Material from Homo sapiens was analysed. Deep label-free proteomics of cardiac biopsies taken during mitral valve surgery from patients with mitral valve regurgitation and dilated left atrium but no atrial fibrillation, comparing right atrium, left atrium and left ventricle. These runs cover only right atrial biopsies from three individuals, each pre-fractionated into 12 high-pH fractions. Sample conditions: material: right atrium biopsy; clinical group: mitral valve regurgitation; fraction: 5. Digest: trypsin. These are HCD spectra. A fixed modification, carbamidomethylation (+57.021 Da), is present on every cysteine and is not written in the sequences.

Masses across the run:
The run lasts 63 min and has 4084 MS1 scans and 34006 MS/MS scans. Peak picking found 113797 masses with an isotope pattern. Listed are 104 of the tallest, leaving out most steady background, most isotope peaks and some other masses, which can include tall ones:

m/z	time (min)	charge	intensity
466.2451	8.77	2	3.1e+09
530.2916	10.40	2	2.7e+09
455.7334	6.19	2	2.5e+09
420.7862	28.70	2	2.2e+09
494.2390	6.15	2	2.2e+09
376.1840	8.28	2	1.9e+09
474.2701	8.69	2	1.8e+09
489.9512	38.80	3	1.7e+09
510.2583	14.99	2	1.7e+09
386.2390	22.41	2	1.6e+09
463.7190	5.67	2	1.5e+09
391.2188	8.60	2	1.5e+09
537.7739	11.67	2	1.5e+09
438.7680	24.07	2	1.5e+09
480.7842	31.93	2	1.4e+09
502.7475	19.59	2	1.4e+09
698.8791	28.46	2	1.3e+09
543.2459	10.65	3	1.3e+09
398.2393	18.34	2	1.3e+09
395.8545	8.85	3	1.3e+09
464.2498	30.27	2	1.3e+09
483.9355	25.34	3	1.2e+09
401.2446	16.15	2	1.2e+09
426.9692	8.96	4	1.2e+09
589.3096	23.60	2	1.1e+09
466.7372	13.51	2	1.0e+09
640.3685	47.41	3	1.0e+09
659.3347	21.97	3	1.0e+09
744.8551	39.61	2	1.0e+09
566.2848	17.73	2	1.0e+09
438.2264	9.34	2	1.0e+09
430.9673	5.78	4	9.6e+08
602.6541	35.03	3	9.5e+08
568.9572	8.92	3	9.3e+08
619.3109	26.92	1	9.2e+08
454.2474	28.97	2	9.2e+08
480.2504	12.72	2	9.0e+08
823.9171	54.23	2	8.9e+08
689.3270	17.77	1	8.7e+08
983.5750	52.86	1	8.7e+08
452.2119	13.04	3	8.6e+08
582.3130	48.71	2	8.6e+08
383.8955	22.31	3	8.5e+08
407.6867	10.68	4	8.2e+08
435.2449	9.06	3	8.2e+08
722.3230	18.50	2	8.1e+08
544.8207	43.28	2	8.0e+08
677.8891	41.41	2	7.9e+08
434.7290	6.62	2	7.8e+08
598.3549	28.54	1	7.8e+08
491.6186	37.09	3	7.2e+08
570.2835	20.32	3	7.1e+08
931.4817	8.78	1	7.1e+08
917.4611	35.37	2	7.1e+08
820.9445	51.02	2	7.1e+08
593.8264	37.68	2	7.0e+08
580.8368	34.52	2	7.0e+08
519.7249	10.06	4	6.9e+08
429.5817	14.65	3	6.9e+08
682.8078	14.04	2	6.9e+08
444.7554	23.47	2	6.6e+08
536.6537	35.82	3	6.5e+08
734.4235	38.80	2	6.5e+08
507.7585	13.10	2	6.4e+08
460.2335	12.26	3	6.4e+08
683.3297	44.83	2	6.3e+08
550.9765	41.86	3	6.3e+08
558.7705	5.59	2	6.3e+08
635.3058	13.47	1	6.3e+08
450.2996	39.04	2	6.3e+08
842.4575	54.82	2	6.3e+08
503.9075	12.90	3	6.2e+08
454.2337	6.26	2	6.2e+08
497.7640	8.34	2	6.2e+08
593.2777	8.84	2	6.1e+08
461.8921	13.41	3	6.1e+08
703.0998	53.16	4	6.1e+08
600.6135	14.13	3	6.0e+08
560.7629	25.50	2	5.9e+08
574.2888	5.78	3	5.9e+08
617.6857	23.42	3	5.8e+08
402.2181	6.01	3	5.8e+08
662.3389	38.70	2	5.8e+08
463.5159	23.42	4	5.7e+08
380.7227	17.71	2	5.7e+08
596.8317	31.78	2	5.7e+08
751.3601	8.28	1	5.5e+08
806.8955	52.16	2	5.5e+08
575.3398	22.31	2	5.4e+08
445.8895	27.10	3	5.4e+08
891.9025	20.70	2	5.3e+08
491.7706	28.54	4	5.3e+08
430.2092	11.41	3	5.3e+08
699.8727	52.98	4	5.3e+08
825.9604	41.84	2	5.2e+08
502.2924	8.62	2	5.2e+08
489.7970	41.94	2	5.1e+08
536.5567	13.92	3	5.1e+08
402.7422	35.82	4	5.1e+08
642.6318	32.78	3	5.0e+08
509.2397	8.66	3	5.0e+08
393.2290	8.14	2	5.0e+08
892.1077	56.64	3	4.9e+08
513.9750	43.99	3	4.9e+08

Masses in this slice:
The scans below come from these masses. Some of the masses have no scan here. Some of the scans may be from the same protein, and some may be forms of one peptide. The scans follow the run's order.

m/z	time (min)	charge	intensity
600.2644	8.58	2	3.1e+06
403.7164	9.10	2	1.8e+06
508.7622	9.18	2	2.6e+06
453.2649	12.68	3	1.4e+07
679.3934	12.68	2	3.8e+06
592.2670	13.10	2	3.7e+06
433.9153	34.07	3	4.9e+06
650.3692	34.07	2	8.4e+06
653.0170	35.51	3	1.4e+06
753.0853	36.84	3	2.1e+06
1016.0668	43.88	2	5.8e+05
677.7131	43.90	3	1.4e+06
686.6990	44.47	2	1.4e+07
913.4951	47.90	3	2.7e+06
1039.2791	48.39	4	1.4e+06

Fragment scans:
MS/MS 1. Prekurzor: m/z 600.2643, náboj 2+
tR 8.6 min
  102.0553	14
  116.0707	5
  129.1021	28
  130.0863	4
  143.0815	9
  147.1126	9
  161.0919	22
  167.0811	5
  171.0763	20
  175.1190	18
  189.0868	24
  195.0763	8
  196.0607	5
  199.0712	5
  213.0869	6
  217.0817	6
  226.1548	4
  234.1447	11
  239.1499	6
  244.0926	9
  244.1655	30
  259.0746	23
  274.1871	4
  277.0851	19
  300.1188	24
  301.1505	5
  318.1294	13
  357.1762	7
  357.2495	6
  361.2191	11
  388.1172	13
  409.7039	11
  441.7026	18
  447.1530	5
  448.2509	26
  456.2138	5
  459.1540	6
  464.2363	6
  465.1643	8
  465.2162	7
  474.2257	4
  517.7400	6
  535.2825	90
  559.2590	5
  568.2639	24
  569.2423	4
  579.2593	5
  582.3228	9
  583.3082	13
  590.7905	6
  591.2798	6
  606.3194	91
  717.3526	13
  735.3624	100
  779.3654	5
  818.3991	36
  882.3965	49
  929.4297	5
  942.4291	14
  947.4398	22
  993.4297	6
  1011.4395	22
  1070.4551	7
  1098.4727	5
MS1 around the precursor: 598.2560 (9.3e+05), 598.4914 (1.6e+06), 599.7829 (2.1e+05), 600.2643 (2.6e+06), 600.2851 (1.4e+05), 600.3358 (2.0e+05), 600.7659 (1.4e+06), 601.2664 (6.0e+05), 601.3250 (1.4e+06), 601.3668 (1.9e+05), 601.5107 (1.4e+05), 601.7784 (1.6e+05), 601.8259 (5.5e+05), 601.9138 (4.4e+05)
Sequence: TSEM[+15.9949]EASSSVR
P(correct): 0.99
Ions assigned:
m/z 175.1190: y1
m/z 274.1871: y2
m/z 361.2191: y3
m/z 448.2509: y4
m/z 535.2825: y5
m/z 606.3194: y6
m/z 735.3624: y7
m/z 882.3965: y8
m/z 441.7026: y8(2+)
m/z 1011.4395: y9
m/z 1098.4727: y10
m/z 189.0868: b2
m/z 318.1294: b3
m/z 465.1643: b4
m/z 717.3526: y7-H2O
m/z 818.3991: y8-CH4SO
m/z 409.7039: y8-CH4SO(2+)
m/z 947.4398: y9-CH4SO
m/z 993.4297: y9-H2O
m/z 171.0763: b2-H2O
m/z 300.1188: b3-H2O
m/z 447.1530: b4-H2O
m/z 161.0919: a2
m/z 568.2639: p-CH4SO(2+)
m/z 199.0712: internal SE-H2O
m/z 217.0817: internal SE
m/z 259.0746: internal EM[+15.9949]-H2O
m/z 277.0851: internal EM[+15.9949]
m/z 102.0553: immonium E

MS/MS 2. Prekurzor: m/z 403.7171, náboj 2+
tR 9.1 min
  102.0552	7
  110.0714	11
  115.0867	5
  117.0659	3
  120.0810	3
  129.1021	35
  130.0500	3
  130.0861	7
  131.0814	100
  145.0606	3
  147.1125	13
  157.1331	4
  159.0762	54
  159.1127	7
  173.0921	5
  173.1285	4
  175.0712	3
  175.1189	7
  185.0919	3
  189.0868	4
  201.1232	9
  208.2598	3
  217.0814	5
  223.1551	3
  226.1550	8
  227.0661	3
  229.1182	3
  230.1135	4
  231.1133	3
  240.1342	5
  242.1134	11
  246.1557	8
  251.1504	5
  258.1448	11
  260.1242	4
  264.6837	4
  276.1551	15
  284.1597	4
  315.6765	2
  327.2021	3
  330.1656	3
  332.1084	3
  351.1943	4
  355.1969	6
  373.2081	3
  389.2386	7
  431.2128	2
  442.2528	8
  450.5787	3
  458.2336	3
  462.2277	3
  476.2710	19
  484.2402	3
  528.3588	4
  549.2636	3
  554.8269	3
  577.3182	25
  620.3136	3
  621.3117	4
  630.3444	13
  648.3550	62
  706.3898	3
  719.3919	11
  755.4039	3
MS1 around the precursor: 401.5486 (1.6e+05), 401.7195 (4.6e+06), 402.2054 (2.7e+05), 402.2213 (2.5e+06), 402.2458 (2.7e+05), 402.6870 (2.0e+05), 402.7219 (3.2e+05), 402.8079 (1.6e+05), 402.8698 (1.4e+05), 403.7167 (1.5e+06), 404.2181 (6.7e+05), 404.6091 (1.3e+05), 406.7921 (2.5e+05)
Sequence: SAATSLEK
P(correct): 0.99
Ions assigned:
m/z 147.1125: y1
m/z 276.1551: y2
m/z 389.2386: y3
m/z 476.2710: y4
m/z 577.3182: y5
m/z 648.3550: y6
m/z 719.3919: y7
m/z 159.0762: b2
m/z 230.1135: b3
m/z 129.1021: y1-H2O
m/z 130.0861: y1-NH3
m/z 258.1448: y2-H2O
m/z 630.3444: y6-H2O
m/z 315.6765: y6-H2O(2+)
m/z 351.1943: y7-H2O(2+)
m/z 131.0814: a2
m/z 173.0921: internal AT
m/z 173.1285: internal SL-CO
m/z 189.0868: internal TS
m/z 201.1232: internal SL
m/z 242.1134: internal ATS-H2O
m/z 260.1242: internal ATS
m/z 330.1656: internal SLE
m/z 373.2081: internal ATSL
m/z 431.2128: internal TSLE
m/z 102.0552: immonium E

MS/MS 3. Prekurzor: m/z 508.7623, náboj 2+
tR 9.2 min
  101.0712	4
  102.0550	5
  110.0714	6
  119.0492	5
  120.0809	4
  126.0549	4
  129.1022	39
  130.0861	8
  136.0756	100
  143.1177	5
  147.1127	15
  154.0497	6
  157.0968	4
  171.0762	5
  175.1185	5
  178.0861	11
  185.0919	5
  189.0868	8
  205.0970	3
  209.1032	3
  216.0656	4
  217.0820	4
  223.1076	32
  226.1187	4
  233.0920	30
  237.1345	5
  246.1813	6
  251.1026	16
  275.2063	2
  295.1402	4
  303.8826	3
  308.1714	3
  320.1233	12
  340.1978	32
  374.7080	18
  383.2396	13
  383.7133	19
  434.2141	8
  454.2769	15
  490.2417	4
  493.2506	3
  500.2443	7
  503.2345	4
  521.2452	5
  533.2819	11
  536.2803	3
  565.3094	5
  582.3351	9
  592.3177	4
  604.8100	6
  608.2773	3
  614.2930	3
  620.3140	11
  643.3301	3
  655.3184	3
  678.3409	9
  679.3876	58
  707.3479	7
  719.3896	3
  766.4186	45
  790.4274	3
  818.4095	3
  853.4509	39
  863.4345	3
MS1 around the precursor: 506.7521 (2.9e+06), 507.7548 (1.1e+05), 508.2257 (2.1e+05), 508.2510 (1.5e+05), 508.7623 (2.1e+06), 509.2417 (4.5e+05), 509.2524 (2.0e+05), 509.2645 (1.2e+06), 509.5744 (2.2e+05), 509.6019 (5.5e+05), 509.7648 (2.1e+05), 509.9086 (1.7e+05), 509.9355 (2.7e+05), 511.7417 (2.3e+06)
Sequence: YSSPQAHVK
P(correct): 0.99
Ions assigned:
m/z 147.1127: y1
m/z 246.1813: y2
m/z 383.2396: y3
m/z 454.2769: y4
m/z 582.3351: y5
m/z 679.3876: y6
m/z 340.1978: y6(2+)
m/z 766.4186: y7
m/z 383.7133: y7(2+)
m/z 853.4509: y8
m/z 251.1026: b2
m/z 129.1022: y1-H2O
m/z 130.0861: y1-NH3
m/z 565.3094: y5-NH3
m/z 374.7080: y7-H2O(2+)
m/z 233.0920: b2-H2O
m/z 320.1233: b3-H2O
m/z 223.1076: a2
m/z 500.2443: p-NH3(2+)
m/z 157.0968: internal SP-CO
m/z 185.0919: internal SP
m/z 209.1032: internal AH
m/z 226.1187: internal PQ
m/z 237.1345: internal HV
m/z 308.1714: internal AHV
m/z 434.2141: internal PQAH
m/z 533.2819: internal PQAHV
m/z 101.0712: immonium Q
m/z 110.0714: immonium H
m/z 136.0756: immonium Y

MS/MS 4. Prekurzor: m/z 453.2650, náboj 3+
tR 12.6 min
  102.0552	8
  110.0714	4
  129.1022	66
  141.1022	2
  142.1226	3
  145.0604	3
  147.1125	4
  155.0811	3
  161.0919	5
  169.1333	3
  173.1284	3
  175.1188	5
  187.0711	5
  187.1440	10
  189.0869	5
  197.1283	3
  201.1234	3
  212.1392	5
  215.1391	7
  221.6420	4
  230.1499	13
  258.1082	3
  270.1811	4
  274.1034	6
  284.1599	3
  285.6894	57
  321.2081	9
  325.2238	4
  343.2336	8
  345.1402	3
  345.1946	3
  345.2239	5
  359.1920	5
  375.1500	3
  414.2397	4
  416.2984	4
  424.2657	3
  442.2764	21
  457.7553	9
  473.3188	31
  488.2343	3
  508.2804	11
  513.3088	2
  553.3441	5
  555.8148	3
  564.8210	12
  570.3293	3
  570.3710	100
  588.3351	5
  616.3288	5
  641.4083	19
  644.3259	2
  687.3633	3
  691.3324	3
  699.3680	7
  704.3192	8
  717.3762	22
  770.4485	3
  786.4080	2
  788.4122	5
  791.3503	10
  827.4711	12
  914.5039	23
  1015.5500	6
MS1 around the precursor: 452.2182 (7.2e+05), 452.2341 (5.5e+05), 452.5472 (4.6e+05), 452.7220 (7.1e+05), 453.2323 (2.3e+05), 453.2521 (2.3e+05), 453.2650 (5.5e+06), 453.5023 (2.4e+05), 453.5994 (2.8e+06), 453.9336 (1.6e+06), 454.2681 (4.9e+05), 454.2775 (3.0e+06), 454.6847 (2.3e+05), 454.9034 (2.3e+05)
Sequence: TKLTSGEAPGIRK
P(correct): 0.99
Ions assigned:
m/z 147.1125: y1
m/z 416.2984: y3
m/z 473.3188: y4
m/z 570.3710: y5
m/z 285.6894: y5(2+)
m/z 641.4083: y6
m/z 321.2081: y6(2+)
m/z 770.4485: y7
m/z 827.4711: y8
m/z 414.2397: y8(2+)
m/z 914.5039: y9
m/z 457.7553: y9(2+)
m/z 1015.5500: y10
m/z 508.2804: y10(2+)
m/z 564.8210: y11(2+)
m/z 230.1499: b2
m/z 343.2336: b3
m/z 588.3351: b6
m/z 717.3762: b7
m/z 359.1920: b7(2+)
m/z 788.4122: b8
m/z 129.1022: y1-H2O
m/z 553.3441: y5-NH3
m/z 555.8148: y11-H2O(2+)
m/z 212.1392: b2-H2O
m/z 325.2238: b3-H2O
m/z 570.3293: b6-H2O
m/z 699.3680: b7-H2O
m/z 145.0604: internal SG
m/z 155.0811: internal PG
m/z 161.0919: internal TS-CO
m/z 187.0711: internal GE
m/z 187.1440: internal LT-CO
m/z 189.0869: internal TS
m/z 197.1283: internal LT-H2O
m/z 215.1391: internal LT
m/z 258.1082: internal GEA
m/z 274.1034: internal SGE
m/z 345.1402: internal SGEA
m/z 375.1500: internal TSGE
m/z 424.2657: internal PGIR
m/z 102.0552: immonium E

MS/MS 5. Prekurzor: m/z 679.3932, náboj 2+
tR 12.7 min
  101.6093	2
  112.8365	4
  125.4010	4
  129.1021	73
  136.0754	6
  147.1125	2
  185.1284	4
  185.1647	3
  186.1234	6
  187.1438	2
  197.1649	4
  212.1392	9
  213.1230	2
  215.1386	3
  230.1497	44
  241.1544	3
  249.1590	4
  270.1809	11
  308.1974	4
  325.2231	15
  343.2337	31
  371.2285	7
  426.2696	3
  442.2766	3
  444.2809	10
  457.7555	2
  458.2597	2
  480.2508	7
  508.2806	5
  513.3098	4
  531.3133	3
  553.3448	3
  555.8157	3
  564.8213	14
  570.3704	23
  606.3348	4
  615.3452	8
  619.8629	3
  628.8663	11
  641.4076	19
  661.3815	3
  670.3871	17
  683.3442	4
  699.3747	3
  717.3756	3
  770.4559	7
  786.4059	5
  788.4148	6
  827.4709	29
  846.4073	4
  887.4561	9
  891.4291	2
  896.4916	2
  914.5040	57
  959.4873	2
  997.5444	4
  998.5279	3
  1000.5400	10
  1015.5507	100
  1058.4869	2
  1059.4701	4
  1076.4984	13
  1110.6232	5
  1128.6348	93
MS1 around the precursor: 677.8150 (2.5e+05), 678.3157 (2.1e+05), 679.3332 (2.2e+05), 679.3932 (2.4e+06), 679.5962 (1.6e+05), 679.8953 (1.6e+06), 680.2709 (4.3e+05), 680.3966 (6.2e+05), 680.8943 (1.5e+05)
Same neutral mass as scan 4, in a different charge state and at about the same time. Recurring here: scan 4's y6, y7, y8, y9, y9(2+), y10, y10(2+) and y11(2+).
Sequence: TKLTSGEAPGIRK
P(correct): 0.99
Ions assigned:
m/z 147.1125: y1
m/z 570.3704: y5
m/z 641.4076: y6
m/z 770.4559: y7
m/z 827.4709: y8
m/z 914.5040: y9
m/z 457.7555: y9(2+)
m/z 1015.5507: y10
m/z 508.2806: y10(2+)
m/z 1128.6348: y11
m/z 564.8213: y11(2+)
m/z 628.8663: y12(2+)
m/z 230.1497: b2
m/z 343.2337: b3
m/z 444.2809: b4
m/z 531.3133: b5
m/z 717.3756: b7
m/z 788.4148: b8
m/z 606.3348: b12(2+)
m/z 129.1021: y1-H2O
m/z 553.3448: y5-NH3
m/z 896.4916: y9-H2O
m/z 997.5444: y10-H2O
m/z 998.5279: y10-NH3
m/z 1110.6232: y11-H2O
m/z 555.8157: y11-H2O(2+)
m/z 619.8629: y12-H2O(2+)
m/z 212.1392: b2-H2O
m/z 213.1230: b2-NH3
m/z 325.2231: b3-H2O
m/z 426.2696: b4-H2O
m/z 670.3871: p-H2O(2+)
m/z 187.1438: internal LT-CO
m/z 215.1386: internal LT
m/z 458.2597: y9(2+) 13C

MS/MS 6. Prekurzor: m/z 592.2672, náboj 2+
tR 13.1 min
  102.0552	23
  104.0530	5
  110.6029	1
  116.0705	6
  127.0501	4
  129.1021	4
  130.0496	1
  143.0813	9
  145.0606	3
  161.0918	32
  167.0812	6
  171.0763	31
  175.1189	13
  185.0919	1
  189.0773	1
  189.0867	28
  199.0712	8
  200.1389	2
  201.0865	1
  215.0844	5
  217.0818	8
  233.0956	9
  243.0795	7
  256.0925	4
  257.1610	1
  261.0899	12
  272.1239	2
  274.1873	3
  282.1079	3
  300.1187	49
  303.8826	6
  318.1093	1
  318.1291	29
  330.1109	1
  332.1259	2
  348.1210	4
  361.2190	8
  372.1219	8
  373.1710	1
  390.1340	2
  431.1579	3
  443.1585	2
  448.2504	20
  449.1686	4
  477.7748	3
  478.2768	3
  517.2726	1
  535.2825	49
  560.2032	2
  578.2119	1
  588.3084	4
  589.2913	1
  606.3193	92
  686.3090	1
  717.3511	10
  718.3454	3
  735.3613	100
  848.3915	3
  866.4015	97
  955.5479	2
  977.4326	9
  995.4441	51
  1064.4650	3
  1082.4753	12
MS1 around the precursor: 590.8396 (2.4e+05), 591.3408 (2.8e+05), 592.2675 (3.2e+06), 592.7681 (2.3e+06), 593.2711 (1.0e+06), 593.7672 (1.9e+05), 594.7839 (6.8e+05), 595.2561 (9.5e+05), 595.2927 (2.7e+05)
Relative to scan 1, the neutral mass is about 15.99 Da lighter. Shared peaks include scan 1's b3, y1, y2, y3, y4, y5, y6 and y7. Shifted by that mass: that scan's b4 to 449.1686, y8 to 866.4015, y9 to 995.4441, y10 to 1082.4753.
Sequence: TSEMEASSSVR
P(correct): 0.99
Ions assigned:
m/z 175.1189: y1
m/z 274.1873: y2
m/z 361.2190: y3
m/z 448.2504: y4
m/z 535.2825: y5
m/z 606.3193: y6
m/z 735.3613: y7
m/z 866.4015: y8
m/z 995.4441: y9
m/z 1082.4753: y10
m/z 189.0867: b2
m/z 318.1291: b3
m/z 449.1686: b4
m/z 578.2119: b5
m/z 257.1610: y2-NH3
m/z 517.2726: y5-H2O
m/z 588.3084: y6-H2O
m/z 589.2913: y6-NH3
m/z 717.3511: y7-H2O
m/z 848.3915: y8-H2O
m/z 977.4326: y9-H2O
m/z 1064.4650: y10-H2O
m/z 171.0763: b2-H2O
m/z 300.1187: b3-H2O
m/z 431.1579: b4-H2O
m/z 560.2032: b5-H2O
m/z 161.0918: a2
m/z 199.0712: internal SE-H2O
m/z 201.0865: internal EA
m/z 217.0818: internal SE
m/z 233.0956: internal EM-CO
m/z 243.0795: internal EM-H2O
m/z 261.0899: internal EM
m/z 330.1109: internal SEM-H2O
m/z 332.1259: internal MEA
m/z 348.1210: internal SEM
m/z 372.1219: internal EME-H2O
m/z 390.1340: internal EME
m/z 102.0552: immonium E
m/z 104.0530: immonium M

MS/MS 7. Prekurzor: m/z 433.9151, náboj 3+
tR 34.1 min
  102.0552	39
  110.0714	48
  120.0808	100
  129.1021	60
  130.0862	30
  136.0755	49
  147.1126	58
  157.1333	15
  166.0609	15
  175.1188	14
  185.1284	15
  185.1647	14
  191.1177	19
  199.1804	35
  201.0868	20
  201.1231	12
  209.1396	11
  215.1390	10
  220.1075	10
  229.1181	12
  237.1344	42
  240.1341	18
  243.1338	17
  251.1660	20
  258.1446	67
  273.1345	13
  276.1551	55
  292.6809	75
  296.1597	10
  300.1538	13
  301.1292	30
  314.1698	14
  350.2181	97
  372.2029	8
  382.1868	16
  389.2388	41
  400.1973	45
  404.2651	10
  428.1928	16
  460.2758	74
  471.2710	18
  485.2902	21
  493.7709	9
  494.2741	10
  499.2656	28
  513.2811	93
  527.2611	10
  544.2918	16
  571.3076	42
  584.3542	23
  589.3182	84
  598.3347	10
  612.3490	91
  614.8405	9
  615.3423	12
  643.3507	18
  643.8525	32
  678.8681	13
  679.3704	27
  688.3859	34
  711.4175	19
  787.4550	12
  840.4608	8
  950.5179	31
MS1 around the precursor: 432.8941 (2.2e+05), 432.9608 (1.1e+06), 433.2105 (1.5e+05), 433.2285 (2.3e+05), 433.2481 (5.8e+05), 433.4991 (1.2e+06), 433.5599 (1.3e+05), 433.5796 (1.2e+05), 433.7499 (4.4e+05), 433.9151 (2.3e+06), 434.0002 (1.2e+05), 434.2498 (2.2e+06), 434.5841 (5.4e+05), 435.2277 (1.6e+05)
Sequence: IVHYVVEALEK
P(correct): 0.99
Ions assigned:
m/z 147.1126: y1
m/z 276.1551: y2
m/z 389.2388: y3
m/z 460.2758: y4
m/z 589.3182: y5
m/z 688.3859: y6
m/z 787.4550: y7
m/z 950.5179: y8
m/z 544.2918: y9(2+)
m/z 350.2181: b3
m/z 513.2811: b4
m/z 612.3490: b5
m/z 711.4175: b6
m/z 840.4608: b7
m/z 129.1021: y1-H2O
m/z 130.0862: y1-NH3
m/z 258.1446: y2-H2O
m/z 571.3076: y5-H2O
m/z 185.1647: a2
m/z 584.3542: a5
m/z 157.1333: internal AL-CO
m/z 185.1284: internal AL
m/z 201.0868: internal EA
m/z 201.1231: internal VE-CO
m/z 209.1396: internal VH-CO
m/z 215.1390: internal LE-CO
m/z 229.1181: internal VE
m/z 237.1344: internal VH
m/z 243.1338: internal LE
m/z 273.1345: internal HY-CO
m/z 296.1597: internal EAL-H2O
m/z 300.1538: internal VEA
m/z 301.1292: internal HY
m/z 314.1698: internal EAL
m/z 400.1973: internal VHY
m/z 499.2656: internal VHYV
m/z 102.0552: immonium E
m/z 110.0714: immonium H
m/z 136.0755: immonium Y

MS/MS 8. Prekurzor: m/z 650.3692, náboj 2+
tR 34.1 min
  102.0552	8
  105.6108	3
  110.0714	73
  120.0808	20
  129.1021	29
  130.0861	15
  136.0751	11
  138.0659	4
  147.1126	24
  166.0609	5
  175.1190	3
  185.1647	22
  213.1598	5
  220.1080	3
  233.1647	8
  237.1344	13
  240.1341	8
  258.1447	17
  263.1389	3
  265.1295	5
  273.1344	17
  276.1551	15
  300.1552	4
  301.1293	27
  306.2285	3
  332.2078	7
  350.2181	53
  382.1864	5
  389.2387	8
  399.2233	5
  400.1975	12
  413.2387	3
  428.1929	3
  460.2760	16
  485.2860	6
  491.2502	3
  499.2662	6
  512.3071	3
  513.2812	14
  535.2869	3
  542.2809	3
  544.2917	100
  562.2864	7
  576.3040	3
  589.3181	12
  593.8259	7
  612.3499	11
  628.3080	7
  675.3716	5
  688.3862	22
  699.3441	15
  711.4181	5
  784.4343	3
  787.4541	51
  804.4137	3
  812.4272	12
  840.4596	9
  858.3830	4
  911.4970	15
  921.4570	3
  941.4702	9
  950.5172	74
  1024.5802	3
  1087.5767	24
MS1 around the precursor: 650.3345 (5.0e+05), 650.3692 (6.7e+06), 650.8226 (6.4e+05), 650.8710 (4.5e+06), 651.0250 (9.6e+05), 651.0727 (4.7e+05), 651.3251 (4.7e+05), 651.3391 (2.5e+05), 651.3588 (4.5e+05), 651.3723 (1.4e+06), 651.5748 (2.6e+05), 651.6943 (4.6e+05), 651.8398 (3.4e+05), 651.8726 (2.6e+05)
Same neutral mass as scan 7, at another charge and at about the same time. Shared peaks include scan 7's y2, y3, y4, y5, y6, y7, y8 and y9(2+).
Sequence: IVHYVVEALEK
P(correct): 0.99
Ions assigned:
m/z 147.1126: y1
m/z 276.1551: y2
m/z 389.2387: y3
m/z 460.2760: y4
m/z 589.3181: y5
m/z 688.3862: y6
m/z 787.4541: y7
m/z 950.5172: y8
m/z 1087.5767: y9
m/z 544.2917: y9(2+)
m/z 593.8259: y10(2+)
m/z 213.1598: b2
m/z 350.2181: b3
m/z 513.2812: b4
m/z 612.3499: b5
m/z 711.4181: b6
m/z 840.4596: b7
m/z 911.4970: b8
m/z 1024.5802: b9
m/z 129.1021: y1-H2O
m/z 130.0861: y1-NH3
m/z 258.1447: y2-H2O
m/z 535.2869: y9-H2O(2+)
m/z 332.2078: b3-H2O
m/z 185.1647: a2
m/z 485.2860: a4
m/z 237.1344: internal VH
m/z 263.1389: internal YV
m/z 273.1344: internal HY-CO
m/z 300.1552: internal VEA
m/z 301.1293: internal HY
m/z 399.2233: internal VVEA
m/z 400.1975: internal VHY
m/z 413.2387: internal VEAL
m/z 491.2502: internal YVVE
m/z 499.2662: internal VHYV
m/z 102.0552: immonium E
m/z 110.0714: immonium H
m/z 136.0751: immonium Y

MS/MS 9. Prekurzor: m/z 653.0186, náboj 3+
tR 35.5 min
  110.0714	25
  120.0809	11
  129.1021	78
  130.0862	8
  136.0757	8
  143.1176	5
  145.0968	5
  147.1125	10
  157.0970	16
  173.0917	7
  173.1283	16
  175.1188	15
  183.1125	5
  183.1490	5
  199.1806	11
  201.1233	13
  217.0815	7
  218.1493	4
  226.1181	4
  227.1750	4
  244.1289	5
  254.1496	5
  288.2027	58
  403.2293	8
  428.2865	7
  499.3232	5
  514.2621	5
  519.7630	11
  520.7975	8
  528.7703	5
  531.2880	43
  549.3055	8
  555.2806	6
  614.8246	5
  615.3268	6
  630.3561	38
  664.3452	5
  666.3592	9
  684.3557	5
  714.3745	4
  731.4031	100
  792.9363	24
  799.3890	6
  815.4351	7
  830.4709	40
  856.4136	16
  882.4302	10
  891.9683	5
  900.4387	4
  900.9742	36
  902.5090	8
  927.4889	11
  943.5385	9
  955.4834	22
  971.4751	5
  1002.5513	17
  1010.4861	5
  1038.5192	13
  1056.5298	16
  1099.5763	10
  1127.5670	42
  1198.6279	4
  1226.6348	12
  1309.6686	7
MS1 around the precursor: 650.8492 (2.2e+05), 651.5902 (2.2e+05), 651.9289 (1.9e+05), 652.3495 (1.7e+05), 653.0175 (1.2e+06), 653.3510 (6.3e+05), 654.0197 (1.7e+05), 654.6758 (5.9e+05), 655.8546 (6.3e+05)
Sequence: GVSEPRETVTAVTVQDLR
P(correct): 0.99
Ions assigned:
m/z 175.1188: y1
m/z 288.2027: y2
m/z 403.2293: y3
m/z 531.2880: y4
m/z 630.3561: y5
m/z 731.4031: y6
m/z 830.4709: y7
m/z 1002.5513: y9
m/z 666.3592: y12(2+)
m/z 792.9363: y14(2+)
m/z 900.9742: y16(2+)
m/z 157.0970: b2
m/z 244.1289: b3
m/z 856.4136: b8
m/z 955.4834: b9
m/z 1056.5298: b10
m/z 528.7703: b10(2+)
m/z 1127.5670: b11
m/z 1226.6348: b12
m/z 664.3452: b13(2+)
m/z 891.9683: b17(2+)
m/z 514.2621: y4-NH3
m/z 714.3745: y6-NH3
m/z 226.1181: b3-H2O
m/z 1038.5192: b10-H2O
m/z 519.7630: b10-H2O(2+)
m/z 555.2806: b11-H2O(2+)
m/z 1309.6686: b13-H2O
m/z 129.1021: a2
m/z 927.4889: a9
m/z 1099.5763: a11
m/z 145.0968: internal TA-CO
m/z 173.0917: internal TA
m/z 173.1283: internal TV-CO
m/z 183.1125: internal TV-H2O
m/z 201.1233: internal TV
m/z 217.0815: internal SE

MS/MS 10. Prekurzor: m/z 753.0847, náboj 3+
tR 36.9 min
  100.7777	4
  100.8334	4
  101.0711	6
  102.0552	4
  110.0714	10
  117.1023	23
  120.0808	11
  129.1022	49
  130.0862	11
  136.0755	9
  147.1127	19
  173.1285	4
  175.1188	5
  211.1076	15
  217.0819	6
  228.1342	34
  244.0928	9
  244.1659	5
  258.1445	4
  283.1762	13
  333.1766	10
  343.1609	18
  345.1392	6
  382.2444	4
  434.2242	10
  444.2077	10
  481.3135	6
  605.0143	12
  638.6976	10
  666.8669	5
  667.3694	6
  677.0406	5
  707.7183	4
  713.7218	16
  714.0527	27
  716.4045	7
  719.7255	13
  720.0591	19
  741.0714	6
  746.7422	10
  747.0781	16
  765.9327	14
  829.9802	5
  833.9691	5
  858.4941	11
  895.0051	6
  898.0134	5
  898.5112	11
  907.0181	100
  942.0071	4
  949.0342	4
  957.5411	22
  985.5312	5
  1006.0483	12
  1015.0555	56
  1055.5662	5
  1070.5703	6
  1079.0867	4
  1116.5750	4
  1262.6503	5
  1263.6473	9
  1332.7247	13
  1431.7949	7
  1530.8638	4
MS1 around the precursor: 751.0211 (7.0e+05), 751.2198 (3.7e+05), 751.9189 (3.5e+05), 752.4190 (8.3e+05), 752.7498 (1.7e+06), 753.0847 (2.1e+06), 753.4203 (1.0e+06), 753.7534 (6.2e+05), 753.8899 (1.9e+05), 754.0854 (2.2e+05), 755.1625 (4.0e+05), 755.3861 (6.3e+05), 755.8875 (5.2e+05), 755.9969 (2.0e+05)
Sequence: VQDTPGKVVGPIRFTNITGEK via the M+1 peak
P(correct): 0.99
Ions assigned:
m/z 147.1127: y1
m/z 333.1766: y3
m/z 434.2242: y4
m/z 1332.7247: y12
m/z 666.8669: y12(2+)
m/z 1431.7949: y13
m/z 716.4045: y13(2+)
m/z 1530.8638: y14
m/z 765.9327: y14(2+)
m/z 829.9802: y15(2+)
m/z 858.4941: y16(2+)
m/z 907.0181: y17(2+)
m/z 957.5411: y18(2+)
m/z 638.6976: y18(3+)
m/z 1015.0555: y19(2+)
m/z 677.0406: y19(3+)
m/z 1079.0867: y20(2+)
m/z 719.7255: y20(3+)
m/z 228.1342: b2
m/z 343.1609: b3
m/z 444.2077: b4
m/z 1055.5662: b20(2+)
m/z 129.1022: y1-H2O
m/z 130.0862: y1-NH3
m/z 258.1445: y2-H2O
m/z 898.0134: y17-H2O(2+)
m/z 898.5112: y17-NH3(2+)
m/z 949.0342: y18-NH3(2+)
m/z 1006.0483: y19-H2O(2+)
m/z 1070.5703: y20-NH3(2+)
m/z 211.1076: b2-NH3
m/z 746.7422: p-H2O(3+)
m/z 747.0781: p-NH3(3+)
m/z 217.0819: internal DT
m/z 244.0928: internal QD
m/z 283.1762: internal PGK
m/z 345.1392: internal QDT
m/z 382.2444: internal PGKV
m/z 481.3135: internal PGKVV
m/z 101.0711: immonium Q
m/z 102.0552: immonium E
m/z 120.0808: immonium F
m/z 667.3694: y12(2+) 13C
m/z 720.0591: y20(3+) 13C

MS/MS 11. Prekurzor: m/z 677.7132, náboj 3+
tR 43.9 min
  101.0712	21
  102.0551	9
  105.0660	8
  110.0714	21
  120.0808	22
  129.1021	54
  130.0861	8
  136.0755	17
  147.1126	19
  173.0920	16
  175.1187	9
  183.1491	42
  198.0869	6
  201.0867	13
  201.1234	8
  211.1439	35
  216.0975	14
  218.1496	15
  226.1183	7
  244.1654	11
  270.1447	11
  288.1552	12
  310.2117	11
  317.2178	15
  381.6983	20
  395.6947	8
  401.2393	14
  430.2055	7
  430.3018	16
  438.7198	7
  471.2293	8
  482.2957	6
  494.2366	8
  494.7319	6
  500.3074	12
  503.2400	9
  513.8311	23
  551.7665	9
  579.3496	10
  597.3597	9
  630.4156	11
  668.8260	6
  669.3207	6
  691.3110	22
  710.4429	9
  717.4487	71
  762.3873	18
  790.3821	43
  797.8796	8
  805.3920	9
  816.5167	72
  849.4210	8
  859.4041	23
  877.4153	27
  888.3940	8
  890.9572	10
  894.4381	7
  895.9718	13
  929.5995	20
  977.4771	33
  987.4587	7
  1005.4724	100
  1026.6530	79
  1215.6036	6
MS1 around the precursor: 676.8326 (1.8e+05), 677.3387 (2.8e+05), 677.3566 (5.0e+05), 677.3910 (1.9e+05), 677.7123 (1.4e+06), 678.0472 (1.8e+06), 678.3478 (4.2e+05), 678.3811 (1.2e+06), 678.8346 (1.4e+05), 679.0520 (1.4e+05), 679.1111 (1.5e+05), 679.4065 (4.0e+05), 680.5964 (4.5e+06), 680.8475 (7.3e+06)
Sequence: AENRYGVSQPLVSSIIVAK
P(correct): 0.99
Ions assigned:
m/z 147.1126: y1
m/z 218.1496: y2
m/z 317.2178: y3
m/z 430.3018: y4
m/z 630.4156: y6
m/z 717.4487: y7
m/z 816.5167: y8
m/z 929.5995: y9
m/z 1026.6530: y10
m/z 513.8311: y10(2+)
m/z 201.0867: b2
m/z 471.2293: b4
m/z 691.3110: b6
m/z 790.3821: b7
m/z 395.6947: b7(2+)
m/z 877.4153: b8
m/z 1005.4724: b9
m/z 503.2400: b9(2+)
m/z 551.7665: b10(2+)
m/z 1215.6036: b11
m/z 129.1021: y1-H2O
m/z 130.0861: y1-NH3
m/z 201.1234: y2-NH3
m/z 859.4041: b8-H2O
m/z 430.2055: b8-H2O(2+)
m/z 987.4587: b9-H2O
m/z 494.2366: b9-H2O(2+)
m/z 494.7319: b9-NH3(2+)
m/z 173.0920: a2
m/z 762.3873: a7
m/z 849.4210: a8
m/z 977.4771: a9
m/z 183.1491: internal PL-CO
m/z 198.0869: internal SQ-H2O
m/z 211.1439: internal PL
m/z 216.0975: internal SQ
m/z 226.1183: internal QP
m/z 270.1447: internal SSI-H2O
m/z 288.1552: internal SSI
m/z 310.2117: internal PLV
m/z 401.2393: internal SSII
m/z 597.3597: internal PLVSSI
m/z 101.0712: immonium Q
m/z 102.0551: immonium E
m/z 136.0755: immonium Y

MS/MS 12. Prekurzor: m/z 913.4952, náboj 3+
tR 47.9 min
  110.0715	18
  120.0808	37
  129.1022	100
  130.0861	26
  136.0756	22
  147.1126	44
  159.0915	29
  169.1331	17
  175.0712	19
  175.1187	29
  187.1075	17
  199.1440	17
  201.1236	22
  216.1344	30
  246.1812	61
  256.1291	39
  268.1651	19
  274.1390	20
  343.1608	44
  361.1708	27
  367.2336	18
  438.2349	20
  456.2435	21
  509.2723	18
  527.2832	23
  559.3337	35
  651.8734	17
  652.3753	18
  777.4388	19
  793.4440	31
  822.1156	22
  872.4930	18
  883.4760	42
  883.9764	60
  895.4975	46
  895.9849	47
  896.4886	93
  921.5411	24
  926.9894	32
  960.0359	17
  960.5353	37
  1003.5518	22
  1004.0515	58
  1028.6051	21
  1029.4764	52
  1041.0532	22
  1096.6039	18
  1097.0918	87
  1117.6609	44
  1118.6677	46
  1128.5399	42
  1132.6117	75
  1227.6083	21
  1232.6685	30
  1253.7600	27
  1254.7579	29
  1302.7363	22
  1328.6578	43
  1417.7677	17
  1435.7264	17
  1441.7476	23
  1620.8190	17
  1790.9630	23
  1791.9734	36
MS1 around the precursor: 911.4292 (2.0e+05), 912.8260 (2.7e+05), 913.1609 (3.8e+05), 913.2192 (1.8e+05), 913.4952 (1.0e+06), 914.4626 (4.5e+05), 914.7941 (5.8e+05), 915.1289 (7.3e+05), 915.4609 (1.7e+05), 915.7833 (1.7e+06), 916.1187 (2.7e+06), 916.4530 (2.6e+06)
Sequence: SSVSLAWSKPIYDGGAPVKGYVVEVK via the M+2 peak
P(correct): 0.99
Ions assigned:
m/z 147.1126: y1
m/z 246.1812: y2
m/z 793.4440: y7
m/z 921.5411: y8
m/z 1117.6609: y10
m/z 559.3337: y10(2+)
m/z 1302.7363: y13
m/z 651.8734: y13(2+)
m/z 1417.7677: y14
m/z 1790.9630: y17
m/z 895.9849: y17(2+)
m/z 960.0359: y18(2+)
m/z 1003.5518: y19(2+)
m/z 175.0712: b2
m/z 274.1390: b3
m/z 361.1708: b4
m/z 129.1022: y1-H2O
m/z 130.0861: y1-NH3
m/z 256.1291: b3-H2O
m/z 343.1608: b4-H2O
m/z 456.2435: b5-H2O
m/z 527.2832: b6-H2O
m/z 268.1651: internal APV
m/z 136.0756: immonium Y
m/z 159.0915: immonium W
m/z 652.3753: y13(2+) 13C
m/z 896.4886: y17(2+) 13C
m/z 960.5353: y18(2+) 13C
m/z 1004.0515: y19(2+) 13C
m/z 1118.6677: y10 13C
m/z 1791.9734: y17 13C

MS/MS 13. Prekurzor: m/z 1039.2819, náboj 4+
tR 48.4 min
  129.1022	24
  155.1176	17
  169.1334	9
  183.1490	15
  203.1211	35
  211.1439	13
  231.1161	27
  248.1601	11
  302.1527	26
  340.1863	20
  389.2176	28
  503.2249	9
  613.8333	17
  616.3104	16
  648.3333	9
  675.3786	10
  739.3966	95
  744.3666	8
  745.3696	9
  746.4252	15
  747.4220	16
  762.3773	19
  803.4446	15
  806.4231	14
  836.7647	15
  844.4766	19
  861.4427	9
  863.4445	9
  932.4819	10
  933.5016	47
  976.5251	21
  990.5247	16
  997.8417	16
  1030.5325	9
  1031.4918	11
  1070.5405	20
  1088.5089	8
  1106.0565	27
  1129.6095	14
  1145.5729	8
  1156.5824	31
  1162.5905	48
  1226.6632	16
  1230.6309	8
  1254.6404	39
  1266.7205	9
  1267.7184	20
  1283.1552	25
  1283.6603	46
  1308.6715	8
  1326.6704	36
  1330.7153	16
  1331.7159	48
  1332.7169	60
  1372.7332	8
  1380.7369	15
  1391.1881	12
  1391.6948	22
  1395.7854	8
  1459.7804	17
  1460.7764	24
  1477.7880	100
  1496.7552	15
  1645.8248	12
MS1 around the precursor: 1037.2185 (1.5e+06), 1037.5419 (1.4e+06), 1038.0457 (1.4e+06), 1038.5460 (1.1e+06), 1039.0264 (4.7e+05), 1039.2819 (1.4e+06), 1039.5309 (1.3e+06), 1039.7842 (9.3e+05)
Sequence: VMAVNKYGIGEPLESGPVTACNPYKPPGPPSTPEVSAITK via the M+1 peak
P(correct): 0.99
Ions assigned:
m/z 248.1601: y2
m/z 747.4220: y7
m/z 844.4766: y8
m/z 1129.6095: y11
m/z 1226.6632: y12
m/z 613.8333: y12(2+)
m/z 1380.7369: y14
m/z 1477.7880: y15
m/z 739.3966: y15(2+)
m/z 803.4446: y16(2+)
m/z 933.5016: y18(2+)
m/z 990.5247: y19(2+)
m/z 1070.5405: y20(2+)
m/z 1106.0565: y21(2+)
m/z 1156.5824: y22(2+)
m/z 1254.6404: y24(2+)
m/z 836.7647: y24(3+)
m/z 1283.1552: y25(2+)
m/z 1326.6704: y26(2+)
m/z 1391.1881: y27(2+)
m/z 997.8417: y29(3+)
m/z 231.1161: b2
m/z 302.1527: b3
m/z 806.4231: b7
m/z 863.4445: b8
m/z 976.5251: b9
m/z 1162.5905: b11
m/z 1372.7332: b13
m/z 1645.8248: b16
m/z 129.1022: y1-H2O
m/z 1459.7804: y15-H2O
m/z 1145.5729: b11-NH3
m/z 203.1211: a2
m/z 183.1490: internal PL-CO
m/z 211.1439: internal PL
m/z 340.1863: internal EPL
m/z 389.2176: internal PYK
m/z 1283.6603: y25(2+) 13C
m/z 1391.6948: y27(2+) 13C
m/z 1460.7764: y15-H2O 13C

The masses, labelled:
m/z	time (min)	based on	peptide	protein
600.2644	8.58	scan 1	TSEM[+15.9949]EASSSVR	TTN
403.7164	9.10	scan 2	SAATSLEK	TTN
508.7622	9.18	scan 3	YSSPQAHVK	TTN
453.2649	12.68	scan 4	TKLTSGEAPGIRK	TTN
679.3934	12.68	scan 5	TKLTSGEAPGIRK	TTN
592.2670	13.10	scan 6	TSEMEASSSVR	TTN
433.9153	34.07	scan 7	IVHYVVEALEK	TTN
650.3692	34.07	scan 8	IVHYVVEALEK	TTN
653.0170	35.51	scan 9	GVSEPRETVTAVTVQDLR	TTN
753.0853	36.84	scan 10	VQDTPGKVVGPIRFTNITGEK via the M+1 peak	TTN
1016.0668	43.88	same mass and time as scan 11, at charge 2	AENRYGVSQPLVSSIIVAK	TTN
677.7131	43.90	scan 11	AENRYGVSQPLVSSIIVAK	TTN
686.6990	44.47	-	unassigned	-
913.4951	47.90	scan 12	SSVSLAWSKPIYDGGAPVKGYVVEVK via the M+2 peak	TTN
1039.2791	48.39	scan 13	VMAVNKYGIGEPLESGPVTACNPYKPPGPPSTPEVSAITK via the M+1 peak	TTN

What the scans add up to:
- Scans 1, 2, 3, 4, 5, 6, 7, 8, 9, 10, 11, 12 and 13: 10 peptides of Titin (TTN, Q8WZ42). These scans cover residues 25803-25842, 25944-25969, 27333-27343, 28660-28678, 28975-28995, 30643-30660, 31452-31464, 33069-33077, 33429-33439 and 33938-33945 of its 34350 residues.